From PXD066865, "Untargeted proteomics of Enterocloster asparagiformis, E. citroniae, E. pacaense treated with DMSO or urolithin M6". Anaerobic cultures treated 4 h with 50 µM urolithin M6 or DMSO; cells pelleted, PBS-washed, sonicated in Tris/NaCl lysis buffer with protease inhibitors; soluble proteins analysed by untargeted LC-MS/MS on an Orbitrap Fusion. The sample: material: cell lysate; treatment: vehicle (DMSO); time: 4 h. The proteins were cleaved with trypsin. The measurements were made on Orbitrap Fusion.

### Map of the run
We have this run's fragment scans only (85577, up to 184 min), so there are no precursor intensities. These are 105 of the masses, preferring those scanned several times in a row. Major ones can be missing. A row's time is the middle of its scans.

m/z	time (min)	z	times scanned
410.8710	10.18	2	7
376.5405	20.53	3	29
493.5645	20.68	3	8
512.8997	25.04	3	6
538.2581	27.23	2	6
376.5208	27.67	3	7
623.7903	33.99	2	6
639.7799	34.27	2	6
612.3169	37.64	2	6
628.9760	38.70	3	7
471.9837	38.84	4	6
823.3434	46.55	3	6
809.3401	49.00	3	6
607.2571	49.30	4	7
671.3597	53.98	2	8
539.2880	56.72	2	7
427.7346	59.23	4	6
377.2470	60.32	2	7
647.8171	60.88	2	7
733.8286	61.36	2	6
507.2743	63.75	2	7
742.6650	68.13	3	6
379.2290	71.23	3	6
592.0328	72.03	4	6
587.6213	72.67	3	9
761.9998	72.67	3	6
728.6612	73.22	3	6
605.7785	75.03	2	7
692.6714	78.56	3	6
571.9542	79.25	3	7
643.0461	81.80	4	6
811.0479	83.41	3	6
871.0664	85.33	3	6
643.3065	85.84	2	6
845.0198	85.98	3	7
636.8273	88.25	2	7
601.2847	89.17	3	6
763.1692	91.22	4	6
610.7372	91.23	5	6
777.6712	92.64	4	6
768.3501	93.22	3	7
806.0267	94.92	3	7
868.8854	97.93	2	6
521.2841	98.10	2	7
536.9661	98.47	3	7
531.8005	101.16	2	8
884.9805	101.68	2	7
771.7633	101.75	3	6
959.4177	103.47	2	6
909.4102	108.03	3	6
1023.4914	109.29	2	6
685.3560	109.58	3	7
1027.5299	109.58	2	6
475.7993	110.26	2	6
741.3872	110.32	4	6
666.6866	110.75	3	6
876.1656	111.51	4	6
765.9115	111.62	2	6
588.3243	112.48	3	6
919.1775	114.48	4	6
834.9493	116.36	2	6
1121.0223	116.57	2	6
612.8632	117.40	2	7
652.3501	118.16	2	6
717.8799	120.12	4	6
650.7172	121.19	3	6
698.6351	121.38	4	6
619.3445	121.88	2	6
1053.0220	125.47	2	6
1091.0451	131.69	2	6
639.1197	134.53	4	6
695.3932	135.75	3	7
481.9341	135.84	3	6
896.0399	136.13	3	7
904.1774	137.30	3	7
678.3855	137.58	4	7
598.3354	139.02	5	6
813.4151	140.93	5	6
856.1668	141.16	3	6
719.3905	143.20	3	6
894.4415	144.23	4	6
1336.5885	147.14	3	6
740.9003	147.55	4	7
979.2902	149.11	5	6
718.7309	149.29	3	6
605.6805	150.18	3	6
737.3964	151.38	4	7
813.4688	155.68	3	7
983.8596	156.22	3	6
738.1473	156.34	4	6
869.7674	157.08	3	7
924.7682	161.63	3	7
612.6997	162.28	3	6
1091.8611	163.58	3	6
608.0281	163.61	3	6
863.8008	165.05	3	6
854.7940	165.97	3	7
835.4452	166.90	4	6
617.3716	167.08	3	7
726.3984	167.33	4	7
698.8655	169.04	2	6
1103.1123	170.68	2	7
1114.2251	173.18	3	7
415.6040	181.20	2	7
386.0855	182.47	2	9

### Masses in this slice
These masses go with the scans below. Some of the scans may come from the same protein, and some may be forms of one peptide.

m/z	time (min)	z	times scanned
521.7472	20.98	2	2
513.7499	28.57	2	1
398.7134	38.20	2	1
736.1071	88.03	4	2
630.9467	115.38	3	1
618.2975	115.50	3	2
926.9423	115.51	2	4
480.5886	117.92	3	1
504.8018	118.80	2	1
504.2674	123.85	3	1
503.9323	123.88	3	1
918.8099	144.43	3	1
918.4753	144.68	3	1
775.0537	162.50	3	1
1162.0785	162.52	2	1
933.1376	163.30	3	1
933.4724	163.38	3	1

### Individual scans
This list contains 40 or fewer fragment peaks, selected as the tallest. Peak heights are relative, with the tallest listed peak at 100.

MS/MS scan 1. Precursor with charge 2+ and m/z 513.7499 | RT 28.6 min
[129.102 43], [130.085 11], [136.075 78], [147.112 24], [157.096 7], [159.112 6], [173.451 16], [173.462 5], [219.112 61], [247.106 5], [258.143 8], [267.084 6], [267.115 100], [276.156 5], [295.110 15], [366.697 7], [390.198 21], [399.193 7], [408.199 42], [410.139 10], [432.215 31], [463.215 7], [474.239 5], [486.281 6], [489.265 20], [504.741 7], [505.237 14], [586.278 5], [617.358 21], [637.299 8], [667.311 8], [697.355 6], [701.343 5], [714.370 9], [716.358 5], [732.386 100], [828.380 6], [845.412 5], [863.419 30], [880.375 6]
Leading candidate: YMDKVNEK 99%
Protein: Pyruvate flavodoxin/ferredoxin oxidoreductase, thiamine diP-binding domain protein (CLOSTASPAR_03271, C0D1Y2, [Clostridium] asparagiforme)
Explained peaks:
- y1-H2O, 129.10
- y1-NH3, 130.09
- imm. Y, 136.08
- y1, 147.11
- y2-H2O, 258.14
- a2, 267.12
- y2, 276.16
- b2, 295.11
- y6^2, 366.70
- y3, 390.20
- b3, 410.14
- y7^2, 432.22
- int. MDKV, 474.24
- y4, 489.27
- precursor-H2O^2, 504.74
- precursor-NH3^2, 505.24
- y5, 617.36
- b5, 637.30
- y6-H2O, 714.37
- y6, 732.39
- y7-H2O, 845.41
- y7, 863.42
- b7, 880.38

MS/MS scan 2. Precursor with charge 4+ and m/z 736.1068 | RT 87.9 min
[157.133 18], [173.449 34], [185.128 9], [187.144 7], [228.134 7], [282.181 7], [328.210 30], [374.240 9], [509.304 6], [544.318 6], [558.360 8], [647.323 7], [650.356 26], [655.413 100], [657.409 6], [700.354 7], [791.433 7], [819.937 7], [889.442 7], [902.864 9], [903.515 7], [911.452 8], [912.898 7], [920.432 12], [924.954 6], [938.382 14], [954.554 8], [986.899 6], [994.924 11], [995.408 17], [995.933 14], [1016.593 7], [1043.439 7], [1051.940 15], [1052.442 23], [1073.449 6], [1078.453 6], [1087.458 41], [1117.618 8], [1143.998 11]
Leading candidate: NPDIFFQAREAC[+58.0055]NPYYDALPAIVQK 85%
Protein: Pyruvate flavodoxin/ferredoxin oxidoreductase, thiamine diP-binding domain protein (CLOSTASPAR_03271, C0D1Y2, [Clostridium] asparagiforme)
Explained peaks:
- int. AL-CO, 157.13
- int. AL, 185.13
- int. VQ, 228.13
- int. ALP, 282.18
- y6^2, 328.21
- y3, 374.24
- int. PAIVQ, 509.30
- y5, 558.36
- y6, 655.41
- b15^2, 912.90
- y9, 954.55
- b17-NH3^2, 1043.44
- b17^2, 1051.94
- b17^2 13C, 1052.44
- b18-H2O^2, 1078.45
- b18^2, 1087.46
- y10, 1117.62
- b19^2, 1144.00

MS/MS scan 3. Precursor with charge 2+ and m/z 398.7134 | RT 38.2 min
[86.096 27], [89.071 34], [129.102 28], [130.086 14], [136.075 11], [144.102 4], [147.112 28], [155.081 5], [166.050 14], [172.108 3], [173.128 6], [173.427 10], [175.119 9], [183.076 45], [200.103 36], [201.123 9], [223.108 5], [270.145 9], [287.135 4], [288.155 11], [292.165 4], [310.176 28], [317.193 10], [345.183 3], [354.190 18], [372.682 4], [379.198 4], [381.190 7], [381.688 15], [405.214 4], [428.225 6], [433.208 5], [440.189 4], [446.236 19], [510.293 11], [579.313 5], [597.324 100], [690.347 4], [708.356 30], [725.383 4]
Leading candidate: AQSLSYK 85%
Protein: Oligopeptidase F (ABID13_003036, A0ABV2FZC8, Enterocloster citroniae)
Explained peaks:
- imm. L/I, 86.10
- y1-H2O, 129.10
- y1-NH3, 130.09
- imm. Y, 136.08
- y1, 147.11
- a2, 172.11
- int. SL-CO, 173.13
- b2-NH3, 183.08
- b2, 200.10
- int. SL, 201.12
- int. SLS-H2O, 270.15
- b3, 287.14
- int. SLS, 288.16
- y2-H2O, 292.17
- y2, 310.18
- y6-H2O^2, 354.19
- y3-H2O, 379.20
- y4, 510.29
- y5-H2O, 579.31
- y5, 597.32
- y6-NH3, 708.36
- y6, 725.38

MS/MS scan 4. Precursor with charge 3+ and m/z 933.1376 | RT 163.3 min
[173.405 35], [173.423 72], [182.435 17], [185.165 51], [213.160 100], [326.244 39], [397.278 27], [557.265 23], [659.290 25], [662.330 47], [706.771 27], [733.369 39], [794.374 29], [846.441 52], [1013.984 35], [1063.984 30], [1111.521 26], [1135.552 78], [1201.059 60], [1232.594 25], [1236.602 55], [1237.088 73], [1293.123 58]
Leading candidate: VIIAMGSVNDTIEETIDYMLKQGEK 60%
Protein: Pyruvate flavodoxin/ferredoxin oxidoreductase, thiamine diP-binding domain protein (CLOSTASPAR_03271, C0D1Y2, [Clostridium] asparagiforme), if the peptide is right
Explained peaks:
- a2, 185.17
- b2, 213.16
- b3, 326.24
- b4, 397.28
- y17^2, 1013.98
- y20^2, 1135.55
- y21^2, 1201.06
- y22^2, 1236.60
- y23^2, 1293.12

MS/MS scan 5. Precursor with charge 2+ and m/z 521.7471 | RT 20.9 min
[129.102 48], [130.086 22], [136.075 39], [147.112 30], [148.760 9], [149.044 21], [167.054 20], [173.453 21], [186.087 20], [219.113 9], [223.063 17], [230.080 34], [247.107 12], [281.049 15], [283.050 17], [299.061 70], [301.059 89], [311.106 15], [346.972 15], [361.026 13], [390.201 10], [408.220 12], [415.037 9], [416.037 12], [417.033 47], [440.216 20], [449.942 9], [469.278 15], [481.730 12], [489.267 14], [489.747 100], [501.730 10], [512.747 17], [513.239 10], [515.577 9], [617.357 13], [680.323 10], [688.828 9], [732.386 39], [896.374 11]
Against scan 1, this peptide measures about 15.99 Da heavier. Recurring here: that scan's y1, y3, y4, y5 and y6. Moved by the same mass, divided by the ion's charge: scan 1's b2 to 311.11, b7 to 896.37, y7^2 to 440.22.
Leading candidate: YM(+15.99)DKVNEK 99%
Protein: Pyruvate flavodoxin/ferredoxin oxidoreductase, thiamine diP-binding domain protein (CLOSTASPAR_03271, C0D1Y2, [Clostridium] asparagiforme)
Explained peaks:
- y1-H2O, 129.10
- y1-NH3, 130.09
- imm. Y, 136.08
- y1, 147.11
- b2-CH4SO, 247.11
- b2, 311.11
- y3, 390.20
- y7^2, 440.22
- y4, 489.27
- precursor-CH4SO^2, 489.75
- precursor-H2O^2, 512.75
- precursor-NH3^2, 513.24
- y5, 617.36
- y6, 732.39
- b7, 896.37

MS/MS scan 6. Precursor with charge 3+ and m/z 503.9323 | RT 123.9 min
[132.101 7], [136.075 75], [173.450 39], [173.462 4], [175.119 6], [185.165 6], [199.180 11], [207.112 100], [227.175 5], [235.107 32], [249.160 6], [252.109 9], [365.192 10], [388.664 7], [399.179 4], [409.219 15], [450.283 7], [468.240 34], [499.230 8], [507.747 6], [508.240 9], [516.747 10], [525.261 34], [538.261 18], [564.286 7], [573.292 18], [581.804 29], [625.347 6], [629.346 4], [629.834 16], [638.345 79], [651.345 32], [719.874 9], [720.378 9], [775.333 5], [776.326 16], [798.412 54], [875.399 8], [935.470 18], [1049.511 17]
Leading candidate: AYLLNHFLESFR 99%
Protein: Oligopeptidase F (ABID13_003036, A0ABV2FZC8, Enterocloster citroniae)
Explained peaks:
- imm. Y, 136.08
- y1, 175.12
- int. LL-CO, 199.18
- a2, 207.11
- int. LL, 227.18
- b2, 235.11
- int. NH, 252.11
- int. LNH, 365.19
- int. NHF, 399.18
- y3, 409.22
- y7^2, 468.24
- y8-NH3^2, 516.75
- y8^2, 525.26
- y4, 538.26
- y9-NH3^2, 573.29
- y9^2, 581.80
- y10-H2O^2, 629.35
- y10-NH3^2, 629.83
- y10^2, 638.35
- y5, 651.35
- y11^2, 719.87
- y11^2 13C, 720.38
- y6, 798.41
- y7, 935.47
- y8, 1049.51

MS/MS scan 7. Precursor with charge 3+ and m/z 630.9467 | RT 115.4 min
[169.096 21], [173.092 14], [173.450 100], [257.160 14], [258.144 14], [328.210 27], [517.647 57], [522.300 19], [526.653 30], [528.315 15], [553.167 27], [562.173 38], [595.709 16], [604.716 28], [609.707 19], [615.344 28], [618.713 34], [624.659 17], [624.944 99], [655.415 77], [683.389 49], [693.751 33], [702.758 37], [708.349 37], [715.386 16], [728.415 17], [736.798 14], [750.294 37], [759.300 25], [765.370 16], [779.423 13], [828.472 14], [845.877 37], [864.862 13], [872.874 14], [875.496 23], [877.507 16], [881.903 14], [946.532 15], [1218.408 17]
Leading candidate: EAC(+58.01)NPYYDALPAIVQK + a calcium ion in place of two protons (+37.947 Da) (site open) 40%
Protein: Pyruvate flavodoxin/ferredoxin oxidoreductase, thiamine diP-binding domain protein (CLOSTASPAR_03271, C0D1Y2, [Clostridium] asparagiforme), if the peptide is right
Explained peaks:
- a2, 173.09
- y2-H2O, 257.16
- y2-NH3, 258.14
- y6^2, 328.21
- precursor-H2O^3, 624.94
- y6, 655.42
- y12^2, 708.35
- y13^2, 765.37
- y14^2, 845.88
- b10-H2O, 1218.41

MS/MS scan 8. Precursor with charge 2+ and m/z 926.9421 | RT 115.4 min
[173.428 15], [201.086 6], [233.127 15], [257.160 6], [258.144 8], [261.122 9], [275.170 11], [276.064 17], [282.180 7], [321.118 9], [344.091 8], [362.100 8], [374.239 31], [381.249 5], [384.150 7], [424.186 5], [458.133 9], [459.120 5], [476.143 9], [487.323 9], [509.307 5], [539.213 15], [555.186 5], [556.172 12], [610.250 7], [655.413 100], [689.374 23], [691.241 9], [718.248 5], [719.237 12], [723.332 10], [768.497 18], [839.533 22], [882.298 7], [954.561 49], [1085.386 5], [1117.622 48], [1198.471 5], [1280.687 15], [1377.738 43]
Against scan 2, the neutral mass is about 1088.53 Da lighter. The peaks in common include scan 2's y3, y6, y9 and y10.
Leading candidate: EAC[+58.0055]NPYYDALPAIVQK 90%
Protein: Pyruvate flavodoxin/ferredoxin oxidoreductase, thiamine diP-binding domain protein (CLOSTASPAR_03271, C0D1Y2, [Clostridium] asparagiforme)
Explained peaks:
- b2, 201.09
- int. PY-CO, 233.13
- y2-H2O, 257.16
- y2-NH3, 258.14
- int. PY, 261.12
- y2, 275.17
- int. C[+58.0055]N, 276.06
- int. ALP, 282.18
- b3-H2O, 344.09
- b3, 362.10
- y3, 374.24
- int. PAIV, 381.25
- int. PYY, 424.19
- b4-H2O, 458.13
- b4-NH3, 459.12
- b4, 476.14
- y4, 487.32
- int. PAIVQ, 509.31
- int. PYYD, 539.21
- b5-H2O, 555.19
- b5-NH3, 556.17
- int. PYYDA, 610.25
- y6, 655.41
- y12^2, 689.37
- b6-H2O, 718.25
- b6-NH3, 719.24
- int. PYYDAL, 723.33
- y7, 768.50
- y8, 839.53
- b7-NH3, 882.30
- y9, 954.56
- b9, 1085.39
- y10, 1117.62
- b10, 1198.47
- y11, 1280.69
- y12, 1377.74

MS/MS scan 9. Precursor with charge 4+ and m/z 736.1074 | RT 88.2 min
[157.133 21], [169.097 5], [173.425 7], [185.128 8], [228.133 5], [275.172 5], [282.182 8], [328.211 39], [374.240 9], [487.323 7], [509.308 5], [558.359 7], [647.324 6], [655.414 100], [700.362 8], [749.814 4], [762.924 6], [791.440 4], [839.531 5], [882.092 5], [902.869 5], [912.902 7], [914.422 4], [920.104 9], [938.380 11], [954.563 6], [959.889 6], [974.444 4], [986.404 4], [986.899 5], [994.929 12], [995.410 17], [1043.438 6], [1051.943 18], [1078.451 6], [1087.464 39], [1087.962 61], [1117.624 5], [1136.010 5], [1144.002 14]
Same precursor as scan 2 and at about the same time. The peaks in common include that scan's b18^2, b19^2, y3, y5, y6, y6^2, y9 and y10.
Leading candidate: NPDIFFQAREAC[+58.0055]NPYYDALPAIVQK 90%
Protein: Pyruvate flavodoxin/ferredoxin oxidoreductase, thiamine diP-binding domain protein (CLOSTASPAR_03271, C0D1Y2, [Clostridium] asparagiforme)
Explained peaks:
- int. AL-CO, 157.13
- int. PA, 169.10
- int. AL, 185.13
- int. VQ, 228.13
- y2, 275.17
- int. ALP, 282.18
- y6^2, 328.21
- y3, 374.24
- y4, 487.32
- int. PAIVQ, 509.31
- y5, 558.36
- y6, 655.41
- y8, 839.53
- b15^2, 912.90
- y9, 954.56
- b17-NH3^2, 1043.44
- b17^2, 1051.94
- b18-H2O^2, 1078.45
- b18^2, 1087.46
- b18^2 13C, 1087.96
- y10, 1117.62
- b19^2, 1144.00

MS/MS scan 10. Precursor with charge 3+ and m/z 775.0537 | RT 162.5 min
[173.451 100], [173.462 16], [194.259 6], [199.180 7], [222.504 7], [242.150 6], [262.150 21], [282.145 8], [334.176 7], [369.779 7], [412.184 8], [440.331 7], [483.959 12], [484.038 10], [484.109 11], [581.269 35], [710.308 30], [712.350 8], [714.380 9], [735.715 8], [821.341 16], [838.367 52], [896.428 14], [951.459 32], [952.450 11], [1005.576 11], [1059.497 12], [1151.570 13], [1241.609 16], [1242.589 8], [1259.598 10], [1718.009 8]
Leading candidate: EGLAPLGEEYLSILQEGFDSR 90%
Protein: a variant or close relative of Oligopeptidase F (ABID13_003036, A0ABV2FZC8, Enterocloster citroniae)
Explained peaks:
- int. LQ, 242.15
- y2, 262.15
- b3-H2O, 282.15
- y5, 581.27
- y6, 710.31
- y7-NH3, 821.34
- y7, 838.37
- b9, 896.43
- y8, 951.46
- b10, 1059.50
- y10, 1151.57
- b12-H2O, 1241.61
- b12, 1259.60

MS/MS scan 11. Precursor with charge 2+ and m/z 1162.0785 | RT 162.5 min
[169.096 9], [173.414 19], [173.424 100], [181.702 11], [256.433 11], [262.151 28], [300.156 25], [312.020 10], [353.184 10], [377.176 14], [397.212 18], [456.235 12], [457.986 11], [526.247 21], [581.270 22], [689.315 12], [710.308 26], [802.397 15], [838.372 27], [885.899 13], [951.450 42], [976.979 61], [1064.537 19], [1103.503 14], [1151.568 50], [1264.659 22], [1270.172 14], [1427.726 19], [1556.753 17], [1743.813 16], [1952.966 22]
Same neutral mass as scan 10, in a different charge state and at about the same time. The peaks in common include that scan's y2, y5, y6, y7, y8 and y10.
Leading candidate: EGLAPLGEEYLSILQEGFDSR 99%
Protein: a variant or close relative of Oligopeptidase F (ABID13_003036, A0ABV2FZC8, Enterocloster citroniae)
Explained peaks:
- int. AP, 169.10
- y2, 262.15
- b3, 300.16
- b4-H2O, 353.18
- y3, 377.18
- int. PLGEE, 526.25
- y5, 581.27
- int. PLGEEY, 689.32
- y6, 710.31
- y7, 838.37
- y8, 951.45
- y17^2, 976.98
- y9, 1064.54
- y10, 1151.57
- y11, 1264.66
- y12, 1427.73
- y13, 1556.75
- y17, 1952.97

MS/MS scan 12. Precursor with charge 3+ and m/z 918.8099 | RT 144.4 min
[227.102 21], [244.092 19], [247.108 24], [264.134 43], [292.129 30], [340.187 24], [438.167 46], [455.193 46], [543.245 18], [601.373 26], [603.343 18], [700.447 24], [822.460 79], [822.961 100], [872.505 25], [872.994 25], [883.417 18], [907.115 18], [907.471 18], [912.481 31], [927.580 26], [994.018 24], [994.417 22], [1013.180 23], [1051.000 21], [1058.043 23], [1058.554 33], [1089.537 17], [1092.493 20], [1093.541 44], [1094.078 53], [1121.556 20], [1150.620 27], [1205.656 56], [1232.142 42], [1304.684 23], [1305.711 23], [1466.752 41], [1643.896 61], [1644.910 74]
Leading candidate: QYYLAEN(+0.98)EVPELVYDNLVQAVRK 80%; QYYLAENEVPELVYDNLVQAVRK picked at isotope +1 10%
The 1 Da shift has two readings: isotope or deamidation.
Protein: Oligopeptidase F (ABID13_003036, A0ABV2FZC8, Enterocloster citroniae)
Explained peaks (first sequence):
- int. PE, 227.10
- a2, 264.13
- b2, 292.13
- int. PEL, 340.19
- b3-NH3, 438.17
- b3, 455.19
- y5, 601.37
- y10^2, 603.34
- y6, 700.45
- y14^2, 822.46
- y14^2 13C, 822.96
- y8, 927.58
- y17^2, 994.02
- b8-H2O, 994.42
- y18^2, 1058.55
- y19^2, 1094.08
- y20^2, 1150.62
- y10, 1205.66
- y21^2, 1232.14
- y22-H2O^2, 1304.68
- y14, 1643.90
- y14 13C, 1644.91

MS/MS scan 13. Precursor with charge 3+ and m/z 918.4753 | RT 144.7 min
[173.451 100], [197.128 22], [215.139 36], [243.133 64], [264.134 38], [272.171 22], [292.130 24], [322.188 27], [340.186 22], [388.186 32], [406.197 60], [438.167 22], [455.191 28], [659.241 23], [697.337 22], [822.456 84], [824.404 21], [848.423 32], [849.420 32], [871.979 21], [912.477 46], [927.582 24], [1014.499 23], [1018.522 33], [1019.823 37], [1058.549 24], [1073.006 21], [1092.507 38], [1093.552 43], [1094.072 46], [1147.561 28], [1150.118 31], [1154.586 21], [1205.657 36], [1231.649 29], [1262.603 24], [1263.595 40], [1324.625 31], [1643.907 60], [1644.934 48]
Leading candidate: QYYLAENEVPELVYDNLVQAVRK 90%
Protein: Oligopeptidase F (ABID13_003036, A0ABV2FZC8, Enterocloster citroniae)
Explained peaks:
- a2, 264.13
- b2, 292.13
- int. PEL, 340.19
- b3-NH3, 438.17
- b3, 455.19
- y14^2, 822.46
- y15^2, 871.98
- precursor-H2O^3, 912.48
- y8, 927.58
- b9-H2O, 1092.51
- y20^2, 1150.12
- y10, 1205.66
- y21^2, 1231.65
- y14, 1643.91

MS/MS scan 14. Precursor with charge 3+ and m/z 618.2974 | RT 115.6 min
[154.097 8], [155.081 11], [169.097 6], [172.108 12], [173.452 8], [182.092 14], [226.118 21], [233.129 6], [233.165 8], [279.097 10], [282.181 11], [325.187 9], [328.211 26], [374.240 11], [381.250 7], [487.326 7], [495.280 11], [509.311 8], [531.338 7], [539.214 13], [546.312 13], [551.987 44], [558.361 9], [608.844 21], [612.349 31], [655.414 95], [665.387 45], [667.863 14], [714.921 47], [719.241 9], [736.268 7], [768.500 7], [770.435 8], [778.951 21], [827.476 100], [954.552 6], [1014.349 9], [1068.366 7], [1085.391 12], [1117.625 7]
Same neutral mass as scan 8, in a different charge state and at about the same time. Shared peaks include scan 8's b9, y3, y4, y6, y7, y9 and y10.
Leading candidate: EAC[+58.0055]NPYYDALPAIVQK 90%
Protein: Pyruvate flavodoxin/ferredoxin oxidoreductase, thiamine diP-binding domain protein (CLOSTASPAR_03271, C0D1Y2, [Clostridium] asparagiforme)
Explained peaks:
- int. ALP, 282.18
- y6^2, 328.21
- y3, 374.24
- int. PAIV, 381.25
- y4, 487.33
- int. PAIVQ, 509.31
- int. PYYD, 539.21
- y5, 558.36
- y6, 655.41
- b6-NH3, 719.24
- b6, 736.27
- y7, 768.50
- y9, 954.55
- b8, 1014.35
- b9-NH3, 1068.37
- b9, 1085.39
- y10, 1117.63

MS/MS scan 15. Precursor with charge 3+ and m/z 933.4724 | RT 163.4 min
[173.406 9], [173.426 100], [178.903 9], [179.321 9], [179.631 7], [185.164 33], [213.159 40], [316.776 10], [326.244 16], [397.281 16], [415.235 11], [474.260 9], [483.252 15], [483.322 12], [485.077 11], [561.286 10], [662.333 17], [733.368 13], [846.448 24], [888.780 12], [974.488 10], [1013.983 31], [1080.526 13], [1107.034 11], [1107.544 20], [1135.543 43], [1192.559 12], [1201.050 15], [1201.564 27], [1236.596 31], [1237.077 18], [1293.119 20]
Leading candidate: VIIAMGSVNDTIEETIDYMLKQGEK picked at isotope +1 90%
Protein: Pyruvate flavodoxin/ferredoxin oxidoreductase, thiamine diP-binding domain protein (CLOSTASPAR_03271, C0D1Y2, [Clostridium] asparagiforme)
Explained peaks:
- a2, 185.16
- b2, 213.16
- b3, 326.24
- b4, 397.28
- y17^2, 1013.98
- y19^2, 1107.03
- y19^2 13C, 1107.54
- y20^2, 1135.54
- y21-NH3^2, 1192.56
- y23^2, 1293.12

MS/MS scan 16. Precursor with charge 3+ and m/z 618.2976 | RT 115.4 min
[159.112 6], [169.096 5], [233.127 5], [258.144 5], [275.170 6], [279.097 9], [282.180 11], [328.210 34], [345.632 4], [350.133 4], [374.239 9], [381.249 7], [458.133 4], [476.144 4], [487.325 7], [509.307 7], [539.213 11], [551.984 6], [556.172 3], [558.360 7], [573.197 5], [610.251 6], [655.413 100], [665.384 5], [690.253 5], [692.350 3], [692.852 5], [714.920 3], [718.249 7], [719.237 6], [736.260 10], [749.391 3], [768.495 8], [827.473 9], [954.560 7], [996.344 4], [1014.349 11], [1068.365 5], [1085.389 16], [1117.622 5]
Same precursor as scan 14 and at about the same time. Shared peaks include scan 14's y3, y4, y5, y6, y6^2, y7, y9 and y10.
Leading candidate: EAC[+58.0055]NPYYDALPAIVQK 90%
Protein: Pyruvate flavodoxin/ferredoxin oxidoreductase, thiamine diP-binding domain protein (CLOSTASPAR_03271, C0D1Y2, [Clostridium] asparagiforme)
Explained peaks:
- int. PA, 169.10
- y2-NH3, 258.14
- y2, 275.17
- int. YD, 279.10
- int. ALP, 282.18
- y6^2, 328.21
- int. YDA, 350.13
- y3, 374.24
- int. PAIV, 381.25
- b4-H2O, 458.13
- b4, 476.14
- y4, 487.33
- int. PAIVQ, 509.31
- int. PYYD, 539.21
- b5-NH3, 556.17
- y5, 558.36
- b5, 573.20
- int. PYYDA, 610.25
- y6, 655.41
- b6-H2O, 718.25
- b6-NH3, 719.24
- b6, 736.26
- y7, 768.50
- y9, 954.56
- b8-H2O, 996.34
- b8, 1014.35
- b9-NH3, 1068.37
- b9, 1085.39
- y10, 1117.62

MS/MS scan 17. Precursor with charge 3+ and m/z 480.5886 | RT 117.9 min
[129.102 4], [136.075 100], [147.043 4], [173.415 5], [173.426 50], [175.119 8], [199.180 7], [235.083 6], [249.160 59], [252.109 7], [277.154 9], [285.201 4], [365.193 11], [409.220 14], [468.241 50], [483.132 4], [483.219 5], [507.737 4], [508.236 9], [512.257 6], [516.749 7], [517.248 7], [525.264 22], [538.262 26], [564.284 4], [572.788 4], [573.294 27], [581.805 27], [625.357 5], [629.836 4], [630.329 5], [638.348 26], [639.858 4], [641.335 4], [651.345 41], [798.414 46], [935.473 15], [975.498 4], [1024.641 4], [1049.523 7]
Leading candidate: YLLNHFLESFR picked at isotope +1 95%
Protein: Oligopeptidase F (ABID13_003036, A0ABV2FZC8, Enterocloster citroniae)
Explained peaks:
- imm. Y, 136.08
- y1, 175.12
- a2, 249.16
- int. NH, 252.11
- b2, 277.15
- int. LNH, 365.19
- y3, 409.22
- y7^2, 468.24
- y8-NH3^2, 516.75
- y8-NH3^2 13C, 517.25
- y8^2, 525.26
- y4, 538.26
- y9-NH3^2, 573.29
- y9^2, 581.81
- y10-NH3^2, 629.84
- y10^2, 638.35
- b5, 641.34
- y5, 651.35
- y6, 798.41
- y7, 935.47
- y8, 1049.52

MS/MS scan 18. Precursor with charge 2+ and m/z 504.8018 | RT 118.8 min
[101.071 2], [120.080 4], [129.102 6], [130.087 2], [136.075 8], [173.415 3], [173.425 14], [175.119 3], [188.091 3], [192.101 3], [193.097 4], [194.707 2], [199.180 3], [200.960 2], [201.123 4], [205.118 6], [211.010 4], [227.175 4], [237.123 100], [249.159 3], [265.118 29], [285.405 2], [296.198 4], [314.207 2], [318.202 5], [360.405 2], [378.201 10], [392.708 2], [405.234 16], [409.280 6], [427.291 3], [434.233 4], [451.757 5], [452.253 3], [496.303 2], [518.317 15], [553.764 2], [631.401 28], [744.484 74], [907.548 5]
Leading candidate: none found

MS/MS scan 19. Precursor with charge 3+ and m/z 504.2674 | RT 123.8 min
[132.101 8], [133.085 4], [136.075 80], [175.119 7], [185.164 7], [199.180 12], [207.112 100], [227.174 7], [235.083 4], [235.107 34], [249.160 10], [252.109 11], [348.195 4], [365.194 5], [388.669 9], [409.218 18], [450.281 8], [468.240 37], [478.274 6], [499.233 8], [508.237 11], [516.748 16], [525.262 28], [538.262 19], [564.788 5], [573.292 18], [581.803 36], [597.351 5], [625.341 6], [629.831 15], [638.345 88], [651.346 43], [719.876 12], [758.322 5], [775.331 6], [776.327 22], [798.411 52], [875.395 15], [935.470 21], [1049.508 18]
Leading candidate: AYLLNHFLESFR picked at isotope +1 99%
Protein: Oligopeptidase F (ABID13_003036, A0ABV2FZC8, Enterocloster citroniae)
Explained peaks:
- imm. Y, 136.08
- y1, 175.12
- int. LL-CO, 199.18
- a2, 207.11
- int. LL, 227.17
- b2, 235.11
- int. NH, 252.11
- b3, 348.20
- int. LNH, 365.19
- y3, 409.22
- y7^2, 468.24
- int. LLNH, 478.27
- y8-NH3^2, 516.75
- y8^2, 525.26
- y4, 538.26
- y9-NH3^2, 573.29
- y9^2, 581.80
- y10-NH3^2, 629.83
- y10^2, 638.35
- y5, 651.35
- y11^2, 719.88
- y6, 798.41
- y7, 935.47
- y8, 1049.51

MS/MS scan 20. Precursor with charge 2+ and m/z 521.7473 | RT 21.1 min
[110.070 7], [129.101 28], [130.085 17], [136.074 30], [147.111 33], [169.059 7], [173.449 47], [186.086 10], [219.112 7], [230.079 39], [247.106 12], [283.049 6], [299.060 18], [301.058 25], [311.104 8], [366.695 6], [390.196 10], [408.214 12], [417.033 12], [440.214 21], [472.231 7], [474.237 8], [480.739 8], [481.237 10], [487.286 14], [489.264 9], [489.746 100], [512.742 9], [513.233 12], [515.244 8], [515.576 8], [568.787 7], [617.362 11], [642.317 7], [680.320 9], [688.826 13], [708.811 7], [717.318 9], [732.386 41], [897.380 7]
The same precursor as scan 5 and at about the same time. Recurring here: that scan's b2, y1, y3, y4, y5, y6 and y7^2.
Leading candidate: YM(+15.99)DKVNEK 99%
Protein: Pyruvate flavodoxin/ferredoxin oxidoreductase, thiamine diP-binding domain protein (CLOSTASPAR_03271, C0D1Y2, [Clostridium] asparagiforme)
Explained peaks:
- y1-H2O, 129.10
- y1-NH3, 130.09
- imm. Y, 136.07
- y1, 147.11
- b2-CH4SO, 247.11
- b2, 311.10
- y6^2, 366.70
- y3, 390.20
- y7-CH4SO^2, 408.21
- y7^2, 440.21
- y4-NH3, 472.23
- y4, 489.26
- precursor-CH4SO^2, 489.75
- precursor-H2O^2, 512.74
- precursor-NH3^2, 513.23
- y5, 617.36
- y6, 732.39

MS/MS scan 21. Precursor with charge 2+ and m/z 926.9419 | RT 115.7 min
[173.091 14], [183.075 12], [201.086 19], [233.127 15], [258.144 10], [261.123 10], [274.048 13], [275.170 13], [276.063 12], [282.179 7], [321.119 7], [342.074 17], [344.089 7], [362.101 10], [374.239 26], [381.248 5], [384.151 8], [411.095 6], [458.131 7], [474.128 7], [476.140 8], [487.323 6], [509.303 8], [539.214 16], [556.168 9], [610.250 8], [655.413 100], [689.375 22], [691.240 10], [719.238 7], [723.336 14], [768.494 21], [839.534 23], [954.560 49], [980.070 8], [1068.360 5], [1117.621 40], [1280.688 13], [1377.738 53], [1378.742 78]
Same precursor as scan 8 and at about the same time. The peaks in common include that scan's y6, y7, y8, y9, y10, y11, y12 and y12^2.
Leading candidate: EAC[+58.0055]NPYYDALPAIVQK 90%
Protein: Pyruvate flavodoxin/ferredoxin oxidoreductase, thiamine diP-binding domain protein (CLOSTASPAR_03271, C0D1Y2, [Clostridium] asparagiforme)
Explained peaks:
- a2, 173.09
- b2-H2O, 183.08
- b2, 201.09
- int. PY-CO, 233.13
- y2-NH3, 258.14
- int. PY, 261.12
- y2, 275.17
- int. C[+58.0055]N, 276.06
- int. ALP, 282.18
- b3-H2O, 344.09
- b3, 362.10
- y3, 374.24
- int. PAIV, 381.25
- b4-H2O, 458.13
- b4, 476.14
- y4, 487.32
- int. PAIVQ, 509.30
- int. PYYD, 539.21
- b5-NH3, 556.17
- int. PYYDA, 610.25
- y6, 655.41
- y12^2, 689.38
- b6-NH3, 719.24
- int. PYYDAL, 723.34
- y7, 768.49
- y8, 839.53
- y9, 954.56
- b9-NH3, 1068.36
- y10, 1117.62
- y11, 1280.69
- y12, 1377.74
- y12 13C, 1378.74

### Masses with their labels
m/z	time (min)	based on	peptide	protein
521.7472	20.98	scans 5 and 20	YM(+15.99)DKVNEK	Pyruvate flavodoxin/ferredoxin oxidoreductase, thiamine diP-binding domain protein (C0D1Y2)
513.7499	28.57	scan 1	YMDKVNEK	Pyruvate flavodoxin/ferredoxin oxidoreductase, thiamine diP-binding domain protein (C0D1Y2)
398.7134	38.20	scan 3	AQSLSYK	Oligopeptidase F (A0ABV2FZC8)
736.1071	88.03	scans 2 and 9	NPDIFFQAREAC[+58.0055]NPYYDALPAIVQK	Pyruvate flavodoxin/ferredoxin oxidoreductase, thiamine diP-binding domain protein (C0D1Y2)
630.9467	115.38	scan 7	EAC(+58.01)NPYYDALPAIVQK plus a calcium ion in place of two protons (+37.947 Da), site not determined (only a guess)	Pyruvate flavodoxin/ferredoxin oxidoreductase, thiamine diP-binding domain protein (C0D1Y2), if the peptide is right
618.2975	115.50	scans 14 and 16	EAC[+58.0055]NPYYDALPAIVQK	Pyruvate flavodoxin/ferredoxin oxidoreductase, thiamine diP-binding domain protein (C0D1Y2)
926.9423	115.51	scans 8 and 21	EAC[+58.0055]NPYYDALPAIVQK	Pyruvate flavodoxin/ferredoxin oxidoreductase, thiamine diP-binding domain protein (C0D1Y2)
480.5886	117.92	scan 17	YLLNHFLESFR picked at isotope +1	Oligopeptidase F (A0ABV2FZC8)
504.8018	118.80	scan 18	not assigned	-
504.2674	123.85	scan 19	AYLLNHFLESFR picked at isotope +1	Oligopeptidase F (A0ABV2FZC8)
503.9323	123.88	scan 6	AYLLNHFLESFR	Oligopeptidase F (A0ABV2FZC8)
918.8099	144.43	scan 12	QYYLAEN(+0.98)EVPELVYDNLVQAVRK (uncertain)	Oligopeptidase F (A0ABV2FZC8)
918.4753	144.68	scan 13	QYYLAENEVPELVYDNLVQAVRK	Oligopeptidase F (A0ABV2FZC8)
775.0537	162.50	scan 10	EGLAPLGEEYLSILQEGFDSR	a variant or close relative of Oligopeptidase F (A0ABV2FZC8)
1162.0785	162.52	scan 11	EGLAPLGEEYLSILQEGFDSR	a variant or close relative of Oligopeptidase F (A0ABV2FZC8)
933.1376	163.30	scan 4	VIIAMGSVNDTIEETIDYMLKQGEK (uncertain)	Pyruvate flavodoxin/ferredoxin oxidoreductase, thiamine diP-binding domain protein (C0D1Y2), if the peptide is right
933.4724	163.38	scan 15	VIIAMGSVNDTIEETIDYMLKQGEK picked at isotope +1	Pyruvate flavodoxin/ferredoxin oxidoreductase, thiamine diP-binding domain protein (C0D1Y2)

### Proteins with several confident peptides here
- Scans 1, 2, 5, 8, 9, 14, 15, 16, 20 and 21: 4 peptides of Pyruvate flavodoxin/ferredoxin oxidoreductase, thiamine diP-binding domain protein (CLOSTASPAR_03271, C0D1Y2, [Clostridium] asparagiforme). These scans cover residues 221-253 and 272-296 of its 316 residues. Scans 4 and 7 may belong here too.
- Scans 3, 6, 10, 11, 12, 13, 17 and 19: 5 peptides of Oligopeptidase F (ABID13_003036, A0ABV2FZC8, Enterocloster citroniae) or of its close relatives.